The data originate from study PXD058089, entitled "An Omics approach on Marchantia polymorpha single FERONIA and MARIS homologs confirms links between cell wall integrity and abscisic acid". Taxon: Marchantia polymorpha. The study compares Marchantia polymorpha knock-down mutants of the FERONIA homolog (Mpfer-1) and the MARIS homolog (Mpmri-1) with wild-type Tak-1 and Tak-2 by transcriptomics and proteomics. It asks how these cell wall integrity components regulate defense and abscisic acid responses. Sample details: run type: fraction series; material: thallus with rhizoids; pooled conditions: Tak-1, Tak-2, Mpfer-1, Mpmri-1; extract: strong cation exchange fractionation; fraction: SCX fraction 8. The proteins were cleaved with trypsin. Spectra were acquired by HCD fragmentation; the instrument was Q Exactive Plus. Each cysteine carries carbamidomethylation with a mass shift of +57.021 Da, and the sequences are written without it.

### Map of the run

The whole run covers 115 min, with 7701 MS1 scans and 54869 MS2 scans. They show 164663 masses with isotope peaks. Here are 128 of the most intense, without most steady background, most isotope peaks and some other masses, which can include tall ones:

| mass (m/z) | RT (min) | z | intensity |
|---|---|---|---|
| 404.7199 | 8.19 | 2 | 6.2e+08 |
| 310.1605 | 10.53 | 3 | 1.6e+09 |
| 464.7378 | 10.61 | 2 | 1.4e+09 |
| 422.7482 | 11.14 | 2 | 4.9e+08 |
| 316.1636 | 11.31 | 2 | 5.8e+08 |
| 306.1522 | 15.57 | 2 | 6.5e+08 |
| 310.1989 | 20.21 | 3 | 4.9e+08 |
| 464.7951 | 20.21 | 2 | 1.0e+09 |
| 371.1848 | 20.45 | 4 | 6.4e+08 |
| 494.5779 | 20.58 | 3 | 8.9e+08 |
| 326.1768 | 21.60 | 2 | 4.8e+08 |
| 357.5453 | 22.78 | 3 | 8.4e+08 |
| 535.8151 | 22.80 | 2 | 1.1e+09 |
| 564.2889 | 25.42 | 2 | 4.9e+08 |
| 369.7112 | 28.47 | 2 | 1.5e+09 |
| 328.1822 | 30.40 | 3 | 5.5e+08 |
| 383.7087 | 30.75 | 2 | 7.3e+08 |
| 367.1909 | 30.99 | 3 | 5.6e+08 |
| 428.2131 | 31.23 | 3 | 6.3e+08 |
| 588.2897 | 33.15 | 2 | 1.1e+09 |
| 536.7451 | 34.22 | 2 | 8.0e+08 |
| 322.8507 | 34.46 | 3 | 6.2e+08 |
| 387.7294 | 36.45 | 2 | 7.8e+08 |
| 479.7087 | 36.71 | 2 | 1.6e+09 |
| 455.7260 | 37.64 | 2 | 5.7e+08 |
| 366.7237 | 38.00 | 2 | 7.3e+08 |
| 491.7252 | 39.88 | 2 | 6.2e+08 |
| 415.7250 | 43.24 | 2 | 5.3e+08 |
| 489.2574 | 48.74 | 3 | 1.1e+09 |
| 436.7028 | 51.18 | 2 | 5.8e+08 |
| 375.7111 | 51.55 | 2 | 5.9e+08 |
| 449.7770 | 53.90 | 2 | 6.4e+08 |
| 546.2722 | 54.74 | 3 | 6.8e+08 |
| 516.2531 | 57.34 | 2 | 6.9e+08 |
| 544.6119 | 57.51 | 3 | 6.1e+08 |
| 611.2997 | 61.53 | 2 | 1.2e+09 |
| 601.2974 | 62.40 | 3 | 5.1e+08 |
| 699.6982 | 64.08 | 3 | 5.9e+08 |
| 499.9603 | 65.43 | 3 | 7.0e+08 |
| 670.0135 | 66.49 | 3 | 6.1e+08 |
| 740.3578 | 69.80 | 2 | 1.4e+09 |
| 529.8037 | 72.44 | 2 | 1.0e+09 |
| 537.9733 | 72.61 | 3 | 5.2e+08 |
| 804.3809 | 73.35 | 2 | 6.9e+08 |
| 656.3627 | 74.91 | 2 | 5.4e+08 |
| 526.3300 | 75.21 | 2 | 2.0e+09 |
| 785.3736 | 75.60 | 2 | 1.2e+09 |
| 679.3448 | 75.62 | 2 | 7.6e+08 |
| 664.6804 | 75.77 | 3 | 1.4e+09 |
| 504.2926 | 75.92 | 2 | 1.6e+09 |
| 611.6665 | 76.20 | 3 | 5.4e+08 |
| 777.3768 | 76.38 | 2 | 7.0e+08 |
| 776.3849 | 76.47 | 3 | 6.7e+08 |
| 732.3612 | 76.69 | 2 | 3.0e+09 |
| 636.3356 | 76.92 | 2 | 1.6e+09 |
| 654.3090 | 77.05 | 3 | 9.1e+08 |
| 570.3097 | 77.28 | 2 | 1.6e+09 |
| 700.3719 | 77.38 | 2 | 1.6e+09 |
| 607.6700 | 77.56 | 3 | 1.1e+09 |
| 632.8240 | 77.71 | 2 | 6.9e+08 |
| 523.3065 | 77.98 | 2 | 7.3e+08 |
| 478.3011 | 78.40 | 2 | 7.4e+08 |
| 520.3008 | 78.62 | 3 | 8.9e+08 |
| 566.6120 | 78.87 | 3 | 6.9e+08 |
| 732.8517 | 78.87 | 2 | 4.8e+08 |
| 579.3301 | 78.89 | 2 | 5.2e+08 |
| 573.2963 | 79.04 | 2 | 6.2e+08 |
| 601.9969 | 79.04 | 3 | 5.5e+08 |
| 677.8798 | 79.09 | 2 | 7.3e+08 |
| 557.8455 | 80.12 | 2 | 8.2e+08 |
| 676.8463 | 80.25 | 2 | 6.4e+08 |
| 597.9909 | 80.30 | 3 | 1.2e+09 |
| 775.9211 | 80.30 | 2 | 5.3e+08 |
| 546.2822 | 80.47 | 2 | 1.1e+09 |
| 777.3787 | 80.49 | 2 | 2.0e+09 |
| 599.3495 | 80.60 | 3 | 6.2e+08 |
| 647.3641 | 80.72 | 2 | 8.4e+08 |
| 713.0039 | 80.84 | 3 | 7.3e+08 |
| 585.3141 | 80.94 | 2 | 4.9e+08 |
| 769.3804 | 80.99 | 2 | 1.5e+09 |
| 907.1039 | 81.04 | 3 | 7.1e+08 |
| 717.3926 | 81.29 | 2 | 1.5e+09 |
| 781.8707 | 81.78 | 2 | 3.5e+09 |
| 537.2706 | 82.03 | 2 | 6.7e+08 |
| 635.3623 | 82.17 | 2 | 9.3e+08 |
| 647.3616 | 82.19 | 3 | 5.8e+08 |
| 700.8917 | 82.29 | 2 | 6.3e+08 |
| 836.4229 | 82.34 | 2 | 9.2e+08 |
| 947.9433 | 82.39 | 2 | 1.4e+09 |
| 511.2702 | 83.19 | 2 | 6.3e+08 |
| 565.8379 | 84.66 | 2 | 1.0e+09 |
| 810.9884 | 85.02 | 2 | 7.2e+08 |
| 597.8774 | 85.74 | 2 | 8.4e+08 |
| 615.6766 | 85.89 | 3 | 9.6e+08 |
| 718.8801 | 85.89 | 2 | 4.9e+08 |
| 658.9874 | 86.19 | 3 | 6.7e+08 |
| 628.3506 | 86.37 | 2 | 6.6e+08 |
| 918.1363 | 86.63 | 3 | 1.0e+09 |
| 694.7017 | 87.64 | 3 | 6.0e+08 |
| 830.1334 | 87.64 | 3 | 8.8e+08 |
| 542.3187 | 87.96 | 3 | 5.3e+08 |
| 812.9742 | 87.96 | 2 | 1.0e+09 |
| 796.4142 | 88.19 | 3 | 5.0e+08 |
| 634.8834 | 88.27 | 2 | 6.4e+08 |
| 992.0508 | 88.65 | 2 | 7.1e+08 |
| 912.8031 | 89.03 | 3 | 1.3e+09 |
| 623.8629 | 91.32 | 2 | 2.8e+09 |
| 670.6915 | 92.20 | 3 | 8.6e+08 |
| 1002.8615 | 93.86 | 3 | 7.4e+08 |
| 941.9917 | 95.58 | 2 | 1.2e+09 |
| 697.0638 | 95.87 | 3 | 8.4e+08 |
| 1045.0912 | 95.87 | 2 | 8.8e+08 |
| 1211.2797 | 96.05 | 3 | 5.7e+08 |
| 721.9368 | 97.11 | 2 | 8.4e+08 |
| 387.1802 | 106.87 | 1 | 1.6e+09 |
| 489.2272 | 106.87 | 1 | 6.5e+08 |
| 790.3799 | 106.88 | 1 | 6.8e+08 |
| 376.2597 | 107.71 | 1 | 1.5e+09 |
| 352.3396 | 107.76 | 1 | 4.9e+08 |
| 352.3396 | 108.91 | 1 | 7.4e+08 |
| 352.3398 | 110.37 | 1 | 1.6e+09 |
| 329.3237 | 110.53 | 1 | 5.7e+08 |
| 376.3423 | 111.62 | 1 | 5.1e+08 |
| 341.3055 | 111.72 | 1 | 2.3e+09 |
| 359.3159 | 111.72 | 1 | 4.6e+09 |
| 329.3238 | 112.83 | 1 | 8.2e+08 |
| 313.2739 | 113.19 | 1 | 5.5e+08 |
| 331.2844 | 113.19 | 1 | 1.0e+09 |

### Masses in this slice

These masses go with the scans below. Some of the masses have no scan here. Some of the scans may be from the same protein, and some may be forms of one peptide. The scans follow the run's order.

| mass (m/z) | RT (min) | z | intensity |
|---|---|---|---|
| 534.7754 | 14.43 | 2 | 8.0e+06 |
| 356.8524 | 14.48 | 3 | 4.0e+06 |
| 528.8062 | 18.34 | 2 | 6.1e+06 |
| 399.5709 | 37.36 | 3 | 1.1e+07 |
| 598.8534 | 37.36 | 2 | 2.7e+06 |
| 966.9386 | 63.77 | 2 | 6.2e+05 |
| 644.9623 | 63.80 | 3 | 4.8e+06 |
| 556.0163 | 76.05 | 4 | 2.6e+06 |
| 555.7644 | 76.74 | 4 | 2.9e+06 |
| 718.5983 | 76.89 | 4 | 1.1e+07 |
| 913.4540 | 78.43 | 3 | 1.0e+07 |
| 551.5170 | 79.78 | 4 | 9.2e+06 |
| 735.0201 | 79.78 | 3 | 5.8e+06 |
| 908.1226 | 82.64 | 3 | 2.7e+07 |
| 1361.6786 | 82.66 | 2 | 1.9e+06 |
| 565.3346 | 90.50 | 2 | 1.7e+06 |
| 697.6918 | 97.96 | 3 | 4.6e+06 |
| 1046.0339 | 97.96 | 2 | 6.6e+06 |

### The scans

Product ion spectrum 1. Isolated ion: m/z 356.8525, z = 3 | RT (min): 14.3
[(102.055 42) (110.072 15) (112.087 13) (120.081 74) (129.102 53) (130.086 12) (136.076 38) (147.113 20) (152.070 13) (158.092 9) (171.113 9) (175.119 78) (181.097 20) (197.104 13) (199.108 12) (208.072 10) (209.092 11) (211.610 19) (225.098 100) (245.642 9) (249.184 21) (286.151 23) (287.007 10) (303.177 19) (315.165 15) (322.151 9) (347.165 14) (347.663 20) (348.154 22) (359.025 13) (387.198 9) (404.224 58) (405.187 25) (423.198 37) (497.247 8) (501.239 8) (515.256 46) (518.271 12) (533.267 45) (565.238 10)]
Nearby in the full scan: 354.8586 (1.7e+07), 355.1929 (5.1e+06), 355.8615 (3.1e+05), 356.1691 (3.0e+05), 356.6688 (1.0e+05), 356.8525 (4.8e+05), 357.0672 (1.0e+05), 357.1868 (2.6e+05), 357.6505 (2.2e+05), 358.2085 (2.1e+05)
Peak annotations: 102.055 (imm. E); 110.072 (imm. H); 112.087 (imm. R-NH3); 158.092 (y1-NH3+); 171.113 (int PT-CO); 175.119 (y1+); 181.097 (int PT-H2O); 197.104 (a2+); 199.108 (int PT); 225.098 (b2+); 286.151 (y2-NH3+); 303.177 (y2+); 315.165 (y5-NH3++); 322.151 (b3+); 387.198 (y3-NH3+); 404.224 (y3+); 405.187 (b4-H2O+); 423.198 (b4+); 515.256 (y4-H2O+); 518.271 (b5-H2O+); 533.267 (y4+)
Plausible peptides: {"SHPTIETQR": "high"}
From: Alkaline/neutral invertase (AXG93_2528s2080, A0A176WNW2)

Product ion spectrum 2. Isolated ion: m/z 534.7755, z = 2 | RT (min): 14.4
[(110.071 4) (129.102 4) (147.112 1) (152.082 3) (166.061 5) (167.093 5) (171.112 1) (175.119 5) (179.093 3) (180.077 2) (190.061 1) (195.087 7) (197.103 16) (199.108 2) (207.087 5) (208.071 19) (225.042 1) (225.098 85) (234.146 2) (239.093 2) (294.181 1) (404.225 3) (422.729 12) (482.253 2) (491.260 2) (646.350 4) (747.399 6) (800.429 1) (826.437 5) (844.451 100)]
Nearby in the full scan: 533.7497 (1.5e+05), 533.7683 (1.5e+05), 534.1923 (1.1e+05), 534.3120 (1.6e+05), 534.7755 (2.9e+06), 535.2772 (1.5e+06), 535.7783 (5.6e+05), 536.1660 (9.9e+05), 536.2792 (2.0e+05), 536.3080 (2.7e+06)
Same neutral mass as scan 1, at another charge and at about the same time. The peaks in common include scan 1's b2+, y1+ and y3+.
Peak annotations: 110.071 (imm. H); 171.112 (int PT-CO); 175.119 (y1+); 197.103 (a2+); 199.108 (int PT); 207.087 (b2-H2O+); 225.098 (b2+); 404.225 (y3+); 422.729 (y7++); 482.253 (y8-H2O++); 491.260 (y8++); 646.350 (y5+); 747.399 (y6+); 826.437 (y7-H2O+); 844.451 (y7+)
Plausible peptides: {"SHPTIETQR": "high"}
From: Alkaline/neutral invertase (AXG93_2528s2080, A0A176WNW2)

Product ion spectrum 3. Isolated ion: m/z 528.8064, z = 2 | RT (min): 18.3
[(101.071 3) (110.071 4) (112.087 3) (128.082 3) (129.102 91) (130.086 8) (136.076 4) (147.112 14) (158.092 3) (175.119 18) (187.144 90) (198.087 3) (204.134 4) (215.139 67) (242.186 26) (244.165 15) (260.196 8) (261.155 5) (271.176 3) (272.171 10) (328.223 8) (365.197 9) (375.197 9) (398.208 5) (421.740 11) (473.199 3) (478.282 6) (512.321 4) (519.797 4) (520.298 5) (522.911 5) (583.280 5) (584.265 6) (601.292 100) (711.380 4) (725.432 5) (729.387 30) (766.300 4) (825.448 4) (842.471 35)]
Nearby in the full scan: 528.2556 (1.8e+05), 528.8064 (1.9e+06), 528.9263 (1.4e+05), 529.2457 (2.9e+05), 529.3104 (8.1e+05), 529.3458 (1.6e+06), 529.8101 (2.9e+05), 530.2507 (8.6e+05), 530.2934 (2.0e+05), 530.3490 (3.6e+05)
Peak annotations: 129.102 (y1-H2O+); 130.086 (y1-NH3+); 147.112 (y1+); 187.144 (a2+); 204.134 (y2+); 215.139 (b2+); 242.186 (int LK); 261.155 (y3+); 328.223 (b3+); 365.197 (y7++); 375.197 (y4+); 421.740 (y8++); 478.282 (y9++); 519.797 (p-H2O++); 583.280 (y6-H2O+); 584.265 (y6-NH3+); 601.292 (y6+); 711.380 (y7-H2O+); 729.387 (y7+); 825.448 (y8-NH3+); 842.471 (y8+)
Plausible peptides: {"TLLKPENGGK": "high"}
From: Alkaline/neutral invertase (AXG93_2528s2080, A0A176WNW2)

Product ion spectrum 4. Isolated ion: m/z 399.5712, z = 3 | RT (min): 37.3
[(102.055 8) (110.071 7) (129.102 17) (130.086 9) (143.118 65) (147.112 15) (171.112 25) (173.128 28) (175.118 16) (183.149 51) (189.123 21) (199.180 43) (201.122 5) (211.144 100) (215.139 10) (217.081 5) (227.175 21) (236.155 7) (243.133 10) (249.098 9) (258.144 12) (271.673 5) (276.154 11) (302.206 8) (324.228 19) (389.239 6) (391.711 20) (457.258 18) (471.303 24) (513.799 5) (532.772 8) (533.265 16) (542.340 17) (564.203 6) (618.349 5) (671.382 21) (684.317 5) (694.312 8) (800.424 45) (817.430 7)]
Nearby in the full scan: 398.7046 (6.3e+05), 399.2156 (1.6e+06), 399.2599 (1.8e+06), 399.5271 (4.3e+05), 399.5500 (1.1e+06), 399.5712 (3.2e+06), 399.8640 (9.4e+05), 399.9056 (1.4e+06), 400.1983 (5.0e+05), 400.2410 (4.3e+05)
Peak annotations: 102.055 (imm. E); 143.118 (a2+); 171.112 (b2+); 175.118 (y1+); 236.155 (y4++); 271.673 (y5++); 391.711 (y7-H2O++); 457.258 (y8++); 471.303 (y4+); 513.799 (y9++); 542.340 (y5+); 671.382 (y6+); 800.424 (y7+)
Plausible peptides: {"AVLIEEAPAKR": "high"}
From: CobQ/CobB/MinD/ParA nucleotide binding domain-containing protein (AXG93_4363s1030, A0A176W2N6)

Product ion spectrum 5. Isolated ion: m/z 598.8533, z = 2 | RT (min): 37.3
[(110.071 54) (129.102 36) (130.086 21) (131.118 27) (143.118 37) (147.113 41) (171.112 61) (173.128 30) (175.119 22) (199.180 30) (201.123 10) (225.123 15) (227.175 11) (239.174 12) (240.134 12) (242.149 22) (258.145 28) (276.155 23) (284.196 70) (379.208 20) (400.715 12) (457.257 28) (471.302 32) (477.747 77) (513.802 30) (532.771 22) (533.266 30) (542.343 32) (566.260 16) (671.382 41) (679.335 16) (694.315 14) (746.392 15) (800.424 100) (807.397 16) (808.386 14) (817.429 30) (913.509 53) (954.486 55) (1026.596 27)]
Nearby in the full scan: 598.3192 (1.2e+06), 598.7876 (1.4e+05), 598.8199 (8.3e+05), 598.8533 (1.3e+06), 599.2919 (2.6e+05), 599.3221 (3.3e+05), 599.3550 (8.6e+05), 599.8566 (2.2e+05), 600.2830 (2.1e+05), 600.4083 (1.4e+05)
Same neutral mass as scan 4, in a different charge state and at about the same time. Shared peaks include scan 4's b2+, y1+, y4+, y5+, y6+, y7+, y8++ and y9++.
Peak annotations: 143.118 (a2+); 171.112 (b2+); 175.119 (y1+); 199.180 (int LI-CO); 227.175 (int LI); 240.134 (int APA); 284.196 (b3+); 400.715 (y7++); 457.257 (y8++); 471.302 (y4+); 513.802 (y9++); 542.343 (y5+); 671.382 (y6+); 800.424 (y7+); 913.509 (y8+); 1026.596 (y9+)
Plausible peptides: {"AVLIEEAPAKR": "high"}
From: CobQ/CobB/MinD/ParA nucleotide binding domain-containing protein (AXG93_4363s1030, A0A176W2N6)
Looks chimeric with: IQHAEDLIEK (2+, m/z 598.32): 147.113 (y1+); 242.149 (b2+); 276.155 (y2+); 379.208 (b3+); 694.315 (b6+); 746.392 (y6+); 807.397 (b7+); 817.429 (y7+); 954.486 (y8+)

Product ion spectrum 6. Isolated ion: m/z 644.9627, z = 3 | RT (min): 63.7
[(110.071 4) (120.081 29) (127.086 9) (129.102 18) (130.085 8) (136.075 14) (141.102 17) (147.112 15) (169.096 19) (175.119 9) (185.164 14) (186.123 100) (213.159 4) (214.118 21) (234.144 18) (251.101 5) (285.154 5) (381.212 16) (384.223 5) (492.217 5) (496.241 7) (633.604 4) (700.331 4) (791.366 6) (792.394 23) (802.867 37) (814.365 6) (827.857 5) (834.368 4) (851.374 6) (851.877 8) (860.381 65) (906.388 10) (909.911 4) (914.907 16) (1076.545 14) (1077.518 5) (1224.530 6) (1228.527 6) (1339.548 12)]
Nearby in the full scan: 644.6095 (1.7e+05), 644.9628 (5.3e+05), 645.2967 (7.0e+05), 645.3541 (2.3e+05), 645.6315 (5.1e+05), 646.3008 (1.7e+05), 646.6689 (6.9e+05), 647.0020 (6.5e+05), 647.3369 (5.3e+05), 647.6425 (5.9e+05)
Peak annotations: 120.081 (imm. F); 129.102 (y1-H2O+); 130.085 (y1-NH3+); 136.075 (imm. Y); 147.112 (y1+); 186.123 (a2+); 214.118 (b2+); 234.144 (y2+); 381.212 (y3+); 492.217 (int DGYR); 496.241 (y4+); 700.331 (y6+); 802.867 (y14++); 814.365 (y7+); 851.374 (y15-H2O++); 851.877 (y15-H2O++ iso1); 860.381 (y15++); 909.911 (y16++)
Plausible peptides: {"NVDGYRPTTDNGFDFSK": "high"}
From: Alkaline/neutral invertase (AXG93_2528s2080, A0A176WNW2)

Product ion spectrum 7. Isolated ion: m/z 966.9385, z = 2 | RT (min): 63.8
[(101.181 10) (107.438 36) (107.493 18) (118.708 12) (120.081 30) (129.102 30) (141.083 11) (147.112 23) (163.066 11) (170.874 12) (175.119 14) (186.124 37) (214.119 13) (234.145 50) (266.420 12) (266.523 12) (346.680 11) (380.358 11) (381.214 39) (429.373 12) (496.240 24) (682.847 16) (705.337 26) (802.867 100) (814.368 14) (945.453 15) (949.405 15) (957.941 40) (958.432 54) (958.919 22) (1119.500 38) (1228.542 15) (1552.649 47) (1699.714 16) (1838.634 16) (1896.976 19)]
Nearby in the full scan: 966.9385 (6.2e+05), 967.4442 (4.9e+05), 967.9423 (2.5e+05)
The same neutral mass as scan 6, in a different charge state and at about the same time. Recurring here: scan 6's b2+, y1+, y2+, y3+, y4+, y7+ and y14++.
Peak annotations: 120.081 (imm. F); 129.102 (y1-H2O+); 147.112 (y1+); 186.124 (a2+); 214.119 (b2+); 234.145 (y2+); 381.214 (y3+); 496.240 (y4+); 705.337 (b6+); 802.867 (y14++); 814.368 (y7+); 957.941 (p-H2O++); 958.432 (p-NH3++); 1119.500 (b10+); 1228.542 (y11+); 1552.649 (b14+); 1699.714 (b15+)
Plausible peptides: {"NVDGYRPTTDNGFDFSK": "high"}
From: Alkaline/neutral invertase (AXG93_2528s2080, A0A176WNW2)

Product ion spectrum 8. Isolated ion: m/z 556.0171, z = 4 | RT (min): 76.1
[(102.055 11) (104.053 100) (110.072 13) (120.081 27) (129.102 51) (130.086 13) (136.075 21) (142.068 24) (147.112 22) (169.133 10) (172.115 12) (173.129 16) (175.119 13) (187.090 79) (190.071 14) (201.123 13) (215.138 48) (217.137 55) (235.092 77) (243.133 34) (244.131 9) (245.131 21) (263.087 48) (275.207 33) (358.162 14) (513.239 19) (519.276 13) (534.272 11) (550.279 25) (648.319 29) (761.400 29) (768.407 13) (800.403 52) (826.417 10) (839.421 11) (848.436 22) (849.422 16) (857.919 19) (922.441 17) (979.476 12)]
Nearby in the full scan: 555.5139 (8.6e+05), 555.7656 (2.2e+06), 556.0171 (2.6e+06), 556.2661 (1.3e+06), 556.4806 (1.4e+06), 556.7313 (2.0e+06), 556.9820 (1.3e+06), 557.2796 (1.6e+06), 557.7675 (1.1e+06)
Peak annotations: 102.055 (imm. E); 104.053 (imm. M); 110.072 (imm. H); 129.102 (y1-H2O+); 130.086 (y1-NH3+); 147.112 (y1+); 173.129 (int IS-CO); 201.123 (int IS); 215.138 (int LE-CO); 217.137 (int ML-CO); 235.092 (a2+); 243.133 (int LE); 244.131 (int DK); 245.131 (int ML); 263.087 (b2+); 275.207 (y2+); 358.162 (b3-H2O+); 519.276 (y4+); 648.319 (y5+); 761.400 (y6+); 768.407 (y14-CH4SO++); 800.403 (y14++); 848.436 (y7+); 857.919 (y15++); 922.441 (y16++)
Plausible peptides: {"MMLEDPSHLGM[+15.9949]ISLEEDKK as its M+2 isotope": "fairly high", "MMLEDPSH[+15.9949]LGMISLEEDKK as its M+2 isotope": "very low"}
Positional isomers that this scan does not fully resolve.
From: Alkaline/neutral invertase (AXG93_2528s2080, A0A176WNW2)

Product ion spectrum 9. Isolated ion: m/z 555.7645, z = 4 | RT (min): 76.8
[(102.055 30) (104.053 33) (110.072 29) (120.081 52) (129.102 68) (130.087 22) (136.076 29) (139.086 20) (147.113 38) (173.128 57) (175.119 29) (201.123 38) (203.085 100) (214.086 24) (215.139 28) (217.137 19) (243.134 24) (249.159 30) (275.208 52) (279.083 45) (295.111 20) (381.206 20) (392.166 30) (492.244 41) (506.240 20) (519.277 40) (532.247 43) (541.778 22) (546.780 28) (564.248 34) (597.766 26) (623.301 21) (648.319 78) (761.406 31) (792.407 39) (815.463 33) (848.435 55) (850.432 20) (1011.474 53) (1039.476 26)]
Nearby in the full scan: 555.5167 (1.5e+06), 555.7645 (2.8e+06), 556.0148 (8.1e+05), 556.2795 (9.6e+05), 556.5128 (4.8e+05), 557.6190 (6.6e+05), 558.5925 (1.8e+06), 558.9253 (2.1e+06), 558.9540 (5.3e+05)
Peak annotations: 102.055 (imm. E); 104.053 (imm. M); 110.072 (imm. H); 129.102 (y1-H2O+); 130.087 (y1-NH3+); 147.113 (y1+); 275.208 (y2+); 279.083 (b2+); 381.206 (y6++); 392.166 (b3+); 519.277 (y4+); 546.780 (y9++); 564.248 (b10++); 648.319 (y5+); 761.406 (y6+); 792.407 (y14++); 848.435 (y7+)
Plausible peptides: {"M[+15.9949]MLEDPSHLGMISLEEDKK as its M+1 isotope": "medium", "MM[+15.9949]LEDPSHLGMISLEEDKK as its M+1 isotope": "very low"}
Positional isomers that this scan does not fully resolve.
From: Alkaline/neutral invertase (AXG93_2528s2080, A0A176WNW2)

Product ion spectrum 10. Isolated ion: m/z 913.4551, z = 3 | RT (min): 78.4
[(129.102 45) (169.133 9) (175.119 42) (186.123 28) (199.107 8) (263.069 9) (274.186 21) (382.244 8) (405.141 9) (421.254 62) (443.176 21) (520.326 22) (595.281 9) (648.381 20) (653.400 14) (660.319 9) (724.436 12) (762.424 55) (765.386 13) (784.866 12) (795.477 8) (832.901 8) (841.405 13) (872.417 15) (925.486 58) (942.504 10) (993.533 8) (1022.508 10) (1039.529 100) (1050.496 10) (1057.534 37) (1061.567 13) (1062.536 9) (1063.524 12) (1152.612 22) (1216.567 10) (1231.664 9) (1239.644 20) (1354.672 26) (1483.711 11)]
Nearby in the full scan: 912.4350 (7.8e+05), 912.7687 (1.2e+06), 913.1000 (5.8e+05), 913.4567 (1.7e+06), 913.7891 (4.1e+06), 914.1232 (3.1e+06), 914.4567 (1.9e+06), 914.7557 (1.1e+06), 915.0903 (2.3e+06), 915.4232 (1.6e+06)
Peak annotations: 175.119 (y1+); 186.123 (b2+); 199.107 (int PT); 263.069 (int M[+15.9949]D); 274.186 (y2+); 382.244 (b4+); 405.141 (int AAM[+15.9949]D); 421.254 (y3+); 443.176 (int DPTE); 520.326 (y4+); 648.381 (y5+); 653.400 (b7+); 724.436 (b8+); 762.424 (y6+); 784.866 (b16-H2O++); 795.477 (b9+); 832.901 (y14-NH3++); 841.405 (y14++); 925.486 (y7+); 942.504 (b10+); 993.533 (b11-CH4SO+); 1022.508 (y8-NH3+); 1039.529 (y8+); 1057.534 (b11+); 1152.612 (y9+); 1239.644 (y10+); 1354.672 (y11+); 1483.711 (y12+)
Plausible peptides: {"GKPVGTIAAM[+15.9949]DPTEDSLNYNQVFVR": "high"}
From: Alkaline/neutral invertase (AXG93_2528s2080, A0A176WNW2)

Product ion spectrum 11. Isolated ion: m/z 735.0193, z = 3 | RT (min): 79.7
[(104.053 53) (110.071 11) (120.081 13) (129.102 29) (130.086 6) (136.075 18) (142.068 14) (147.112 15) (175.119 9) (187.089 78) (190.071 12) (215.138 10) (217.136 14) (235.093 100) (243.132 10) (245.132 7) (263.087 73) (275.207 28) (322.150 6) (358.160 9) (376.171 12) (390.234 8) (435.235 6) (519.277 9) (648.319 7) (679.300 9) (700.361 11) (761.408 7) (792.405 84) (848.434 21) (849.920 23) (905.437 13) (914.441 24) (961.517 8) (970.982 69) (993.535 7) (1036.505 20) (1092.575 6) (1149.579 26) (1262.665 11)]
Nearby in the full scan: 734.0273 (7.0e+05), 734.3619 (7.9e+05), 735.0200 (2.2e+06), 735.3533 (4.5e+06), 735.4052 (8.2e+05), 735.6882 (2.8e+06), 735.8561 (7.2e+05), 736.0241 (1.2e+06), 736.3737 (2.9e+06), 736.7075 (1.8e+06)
Peak annotations: 104.053 (imm. M); 110.071 (imm. H); 129.102 (y1-H2O+); 130.086 (y1-NH3+); 147.112 (y1+); 215.138 (int LE-CO); 217.136 (int ML-CO); 235.093 (a2+); 243.132 (int LE); 245.132 (int ML); 263.087 (b2+); 275.207 (y2+); 322.150 (int PSH); 358.160 (b3-H2O+); 376.171 (b3+); 390.234 (y3+); 435.235 (int PSHL); 519.277 (y4+); 648.319 (y5+); 700.361 (y12++); 761.408 (y6+); 792.405 (y14++); 848.434 (y7+); 849.920 (y15++); 905.437 (y16-H2O++); 914.441 (y16++); 961.517 (y8+); 970.982 (y17++); 1036.505 (y18++); 1149.579 (y10+); 1262.665 (y11+)
Plausible peptides: {"MMLEDPSHLGMISLEEDKK": "high"}
From: Alkaline/neutral invertase (AXG93_2528s2080, A0A176WNW2)

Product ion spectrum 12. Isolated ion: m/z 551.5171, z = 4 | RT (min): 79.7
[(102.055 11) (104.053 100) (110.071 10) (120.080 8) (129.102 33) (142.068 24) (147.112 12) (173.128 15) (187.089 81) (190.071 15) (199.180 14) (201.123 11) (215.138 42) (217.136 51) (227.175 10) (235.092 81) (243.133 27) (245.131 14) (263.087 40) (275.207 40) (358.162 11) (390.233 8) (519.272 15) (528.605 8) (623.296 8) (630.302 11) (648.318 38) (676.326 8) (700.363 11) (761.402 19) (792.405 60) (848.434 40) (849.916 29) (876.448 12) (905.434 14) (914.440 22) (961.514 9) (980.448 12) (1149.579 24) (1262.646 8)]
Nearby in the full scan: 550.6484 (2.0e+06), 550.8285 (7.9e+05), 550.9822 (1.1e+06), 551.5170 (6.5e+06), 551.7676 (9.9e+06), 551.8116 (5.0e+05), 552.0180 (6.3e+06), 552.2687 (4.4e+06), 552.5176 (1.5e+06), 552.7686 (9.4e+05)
The same neutral mass as scan 11, in a different charge state and at about the same time. The peaks in common include that scan's y6+, y7+, y8+, y10+, y12++, y14++, y15++ and y16++.
Peak annotations: 102.055 (imm. E); 104.053 (imm. M); 110.071 (imm. H); 129.102 (y1-H2O+); 147.112 (y1+); 173.128 (int IS-CO); 201.123 (int IS); 215.138 (int LE-CO); 217.136 (int ML-CO); 235.092 (a2+); 243.133 (int LE); 245.131 (int ML); 263.087 (b2+); 275.207 (y2+); 358.162 (b3-H2O+); 390.233 (y3+); 519.272 (y4+); 528.605 (y14+++); 623.296 (int PSHLGM); 630.302 (y5-H2O+); 648.318 (y5+); 700.363 (y12++); 761.402 (y6+); 792.405 (y14++); 848.434 (y7+); 849.916 (y15++); 905.434 (y16-H2O++); 914.440 (y16++); 961.514 (y8+); 1149.579 (y10+)
Plausible peptides: {"MMLEDPSHLGMISLEEDKK": "high"}
From: Alkaline/neutral invertase (AXG93_2528s2080, A0A176WNW2)

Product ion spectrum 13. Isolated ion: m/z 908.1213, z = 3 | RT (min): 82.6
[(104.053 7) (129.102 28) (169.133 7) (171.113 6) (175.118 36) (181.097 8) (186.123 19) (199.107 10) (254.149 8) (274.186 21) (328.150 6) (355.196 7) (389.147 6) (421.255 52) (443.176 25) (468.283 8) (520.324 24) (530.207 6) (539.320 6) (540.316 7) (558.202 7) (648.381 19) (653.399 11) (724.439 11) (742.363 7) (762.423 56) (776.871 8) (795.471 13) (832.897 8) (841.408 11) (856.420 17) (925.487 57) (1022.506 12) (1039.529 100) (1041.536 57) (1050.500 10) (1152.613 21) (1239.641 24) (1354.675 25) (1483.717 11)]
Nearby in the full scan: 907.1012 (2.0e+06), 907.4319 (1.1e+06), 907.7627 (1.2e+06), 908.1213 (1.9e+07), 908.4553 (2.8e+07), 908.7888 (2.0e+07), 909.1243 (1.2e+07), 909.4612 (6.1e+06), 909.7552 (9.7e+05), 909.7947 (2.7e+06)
Compared with scan 10, the neutral mass is about 16.00 Da lighter. The peaks in common include that scan's y4+, y5+, y6+, y7+, y8+, y9+, y11+ and y14++. Moved by the same mass: that scan's b11+ to 1041.536.
Peak annotations: 104.053 (imm. M); 171.113 (int PT-CO); 175.118 (y1+); 181.097 (int PT-H2O); 186.123 (b2+); 199.107 (int PT); 254.149 (int PVG); 274.186 (y2+); 328.150 (int PTE); 355.196 (int PVGT); 389.147 (int AAMD); 421.255 (y3+); 443.176 (int DPTE); 468.283 (int PVGTI); 520.324 (y4+); 530.207 (int PTEDS); 539.320 (int PVGTIA); 540.316 (b6+); 648.381 (y5+); 653.399 (b7+); 724.439 (b8+); 742.363 (b15++); 762.423 (y6+); 776.871 (b16-H2O++); 795.471 (b9+); 832.897 (y14-NH3++); 841.408 (y14++); 925.487 (y7+); 1022.506 (y8-NH3+); 1039.529 (y8+); 1041.536 (b11+); 1152.613 (y9+); 1239.641 (b13+); 1354.675 (y11+); 1483.717 (b15+)
Plausible peptides: {"GKPVGTIAAMDPTEDSLNYNQVFVR": "high"}
From: Alkaline/neutral invertase (AXG93_2528s2080, A0A176WNW2)

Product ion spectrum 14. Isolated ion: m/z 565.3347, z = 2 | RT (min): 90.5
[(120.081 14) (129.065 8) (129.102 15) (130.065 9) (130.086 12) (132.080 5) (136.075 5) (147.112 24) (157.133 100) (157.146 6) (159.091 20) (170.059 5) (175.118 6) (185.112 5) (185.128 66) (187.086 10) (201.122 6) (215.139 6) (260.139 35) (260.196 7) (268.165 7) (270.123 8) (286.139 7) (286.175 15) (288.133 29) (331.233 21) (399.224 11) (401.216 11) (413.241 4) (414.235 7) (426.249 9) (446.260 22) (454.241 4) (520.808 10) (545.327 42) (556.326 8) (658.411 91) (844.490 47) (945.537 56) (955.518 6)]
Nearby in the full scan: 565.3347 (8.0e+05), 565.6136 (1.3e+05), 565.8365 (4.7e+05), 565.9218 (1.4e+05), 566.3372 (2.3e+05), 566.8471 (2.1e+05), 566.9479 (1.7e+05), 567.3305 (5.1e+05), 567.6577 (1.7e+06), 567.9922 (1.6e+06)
Peak annotations: 129.102 (y1-H2O+); 130.086 (y1-NH3+); 147.112 (y1+); 157.133 (a2+); 159.091 (imm. W); 185.128 (b2+); 215.139 (int LT); 260.139 (int TW-CO); 260.196 (y2+); 268.165 (b3-H2O+); 270.123 (int TW-H2O); 286.139 (int VDA); 286.175 (b3+); 288.133 (int TW); 331.233 (y3+); 399.224 (int LVDA); 401.216 (int LTW); 414.235 (y7-NH3++); 446.260 (y4+); 454.241 (b4-H2O+); 520.808 (y9-H2O++); 545.327 (y5+); 556.326 (p-H2O++); 658.411 (y6+); 844.490 (y7+); 945.537 (y8+)
Plausible peptides: {"ALTWLVDALK": "high"}
From: CobQ/CobB/MinD/ParA nucleotide binding domain-containing protein (AXG93_4363s1030, A0A176W2N6)

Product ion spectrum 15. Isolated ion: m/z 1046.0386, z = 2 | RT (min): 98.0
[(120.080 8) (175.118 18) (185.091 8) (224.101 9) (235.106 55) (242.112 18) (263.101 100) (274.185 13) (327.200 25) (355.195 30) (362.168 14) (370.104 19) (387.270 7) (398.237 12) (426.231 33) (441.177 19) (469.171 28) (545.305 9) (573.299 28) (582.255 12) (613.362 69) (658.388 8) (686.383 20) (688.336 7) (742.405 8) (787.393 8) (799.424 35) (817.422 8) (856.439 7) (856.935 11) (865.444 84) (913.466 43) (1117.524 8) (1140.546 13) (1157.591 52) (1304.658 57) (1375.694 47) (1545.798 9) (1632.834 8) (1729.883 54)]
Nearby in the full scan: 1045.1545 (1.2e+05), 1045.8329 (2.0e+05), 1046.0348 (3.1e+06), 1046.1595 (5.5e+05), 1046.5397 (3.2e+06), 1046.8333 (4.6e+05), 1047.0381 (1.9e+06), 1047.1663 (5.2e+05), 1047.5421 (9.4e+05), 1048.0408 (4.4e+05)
Peak annotations: 120.080 (imm. F); 175.118 (y1+); 185.091 (int PS); 224.101 (int PSG-H2O); 235.106 (a2+); 242.112 (int PSG); 263.101 (b2+); 274.185 (y2+); 355.195 (int PSGL); 362.168 (b3+); 387.270 (y3+); 426.231 (int PSGLA); 573.299 (int PSGLAF); 613.362 (y5+); 742.405 (y6+); 787.393 (b8+); 799.424 (y7+); 856.439 (y16-H2O++); 856.935 (y16-NH3++); 865.444 (y16++); 913.466 (y8+); 1157.591 (y10+); 1304.658 (y11+); 1375.694 (y12+); 1545.798 (y14+); 1632.834 (y15+); 1729.883 (y16+)
Plausible peptides: {"DFVPSGLAFLMNGEPEIVR": "fairly high"}
From: Alkaline/neutral invertase (AXG93_2528s2080, A0A176WNW2)

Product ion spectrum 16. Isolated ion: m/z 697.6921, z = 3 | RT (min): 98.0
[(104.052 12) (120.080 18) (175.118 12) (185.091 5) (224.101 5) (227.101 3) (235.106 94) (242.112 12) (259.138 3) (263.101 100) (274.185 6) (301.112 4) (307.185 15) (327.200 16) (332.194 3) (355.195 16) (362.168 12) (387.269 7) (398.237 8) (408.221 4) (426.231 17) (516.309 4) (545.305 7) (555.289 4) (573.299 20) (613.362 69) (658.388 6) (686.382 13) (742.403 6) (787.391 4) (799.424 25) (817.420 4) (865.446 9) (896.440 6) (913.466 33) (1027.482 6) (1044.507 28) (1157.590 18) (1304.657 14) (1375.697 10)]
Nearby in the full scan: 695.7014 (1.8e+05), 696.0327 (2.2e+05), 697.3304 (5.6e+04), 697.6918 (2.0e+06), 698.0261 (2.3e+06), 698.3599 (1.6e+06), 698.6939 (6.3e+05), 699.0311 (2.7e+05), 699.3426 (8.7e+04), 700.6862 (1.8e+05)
Same neutral mass as scan 15, at another charge and at about the same time. Shared peaks include that scan's y5+, y6+, y7+, y8+, y10+, y11+, y12+ and y16++.
Peak annotations: 104.052 (imm. M); 120.080 (imm. F); 175.118 (y1+); 185.091 (int PS); 224.101 (int PSG-H2O); 227.101 (int EP); 235.106 (a2+); 242.112 (int PSG); 263.101 (b2+); 274.185 (y2+); 301.112 (int NGE); 307.185 (y5++); 332.194 (int LAF); 355.195 (int PSGL); 362.168 (b3+); 387.269 (y3+); 426.231 (int PSGLA); 516.309 (y4+); 573.299 (int PSGLAF); 613.362 (y5+); 742.403 (y6+); 787.391 (b8+); 799.424 (y7+); 865.446 (y16++); 896.440 (y8-NH3+); 913.466 (y8+); 1027.482 (y9-NH3+); 1044.507 (y9+); 1157.590 (y10+); 1304.657 (y11+); 1375.697 (y12+)
Plausible peptides: {"DFVPSGLAFLMNGEPEIVR": "high"}
From: Alkaline/neutral invertase (AXG93_2528s2080, A0A176WNW2)

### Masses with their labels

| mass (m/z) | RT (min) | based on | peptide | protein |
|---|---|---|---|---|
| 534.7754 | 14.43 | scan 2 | SHPTIETQR | Alkaline/neutral invertase (A0A176WNW2) |
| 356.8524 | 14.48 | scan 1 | SHPTIETQR | Alkaline/neutral invertase (A0A176WNW2) |
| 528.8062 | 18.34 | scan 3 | TLLKPENGGK | Alkaline/neutral invertase (A0A176WNW2) |
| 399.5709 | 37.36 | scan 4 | AVLIEEAPAKR | CobQ/CobB/MinD/ParA nucleotide binding domain-containing protein (A0A176W2N6) |
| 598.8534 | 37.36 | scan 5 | AVLIEEAPAKR | CobQ/CobB/MinD/ParA nucleotide binding domain-containing protein (A0A176W2N6) |
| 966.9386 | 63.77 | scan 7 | NVDGYRPTTDNGFDFSK | Alkaline/neutral invertase (A0A176WNW2) |
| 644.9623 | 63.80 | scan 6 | NVDGYRPTTDNGFDFSK | Alkaline/neutral invertase (A0A176WNW2) |
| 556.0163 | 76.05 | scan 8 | MMLEDPSHLGM[+15.9949]ISLEEDKK as its M+2 isotope (site uncertain) | Alkaline/neutral invertase (A0A176WNW2) |
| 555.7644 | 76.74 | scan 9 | M[+15.9949]MLEDPSHLGMISLEEDKK as its M+1 isotope (site uncertain) | Alkaline/neutral invertase (A0A176WNW2) |
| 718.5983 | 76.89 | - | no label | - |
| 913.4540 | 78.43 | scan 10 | GKPVGTIAAM[+15.9949]DPTEDSLNYNQVFVR | Alkaline/neutral invertase (A0A176WNW2) |
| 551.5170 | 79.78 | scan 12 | MMLEDPSHLGMISLEEDKK | Alkaline/neutral invertase (A0A176WNW2) |
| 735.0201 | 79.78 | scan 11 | MMLEDPSHLGMISLEEDKK | Alkaline/neutral invertase (A0A176WNW2) |
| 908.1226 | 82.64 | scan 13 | GKPVGTIAAMDPTEDSLNYNQVFVR | Alkaline/neutral invertase (A0A176WNW2) |
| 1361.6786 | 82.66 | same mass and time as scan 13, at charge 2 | GKPVGTIAAMDPTEDSLNYNQVFVR | Alkaline/neutral invertase (A0A176WNW2) |
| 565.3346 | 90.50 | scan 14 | ALTWLVDALK | CobQ/CobB/MinD/ParA nucleotide binding domain-containing protein (A0A176W2N6) |
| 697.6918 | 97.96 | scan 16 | DFVPSGLAFLMNGEPEIVR | Alkaline/neutral invertase (A0A176WNW2) |
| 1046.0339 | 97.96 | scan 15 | DFVPSGLAFLMNGEPEIVR | Alkaline/neutral invertase (A0A176WNW2) |

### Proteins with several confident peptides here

- Scans 1, 2, 3, 6, 7, 8, 9, 10, 11, 12, 13, 15 and 16: 6 peptides of Alkaline/neutral invertase (AXG93_2528s2080, A0A176WNW2). These scans cover residues 23-39, 47-55, 136-179, 322-331 and 553-571 of its 587 residues.
- Scans 4, 5 and 14: 2 peptides of CobQ/CobB/MinD/ParA nucleotide binding domain-containing protein (AXG93_4363s1030, A0A176W2N6). These scans cover residues 261-270 and 410-420 of its 428 residues.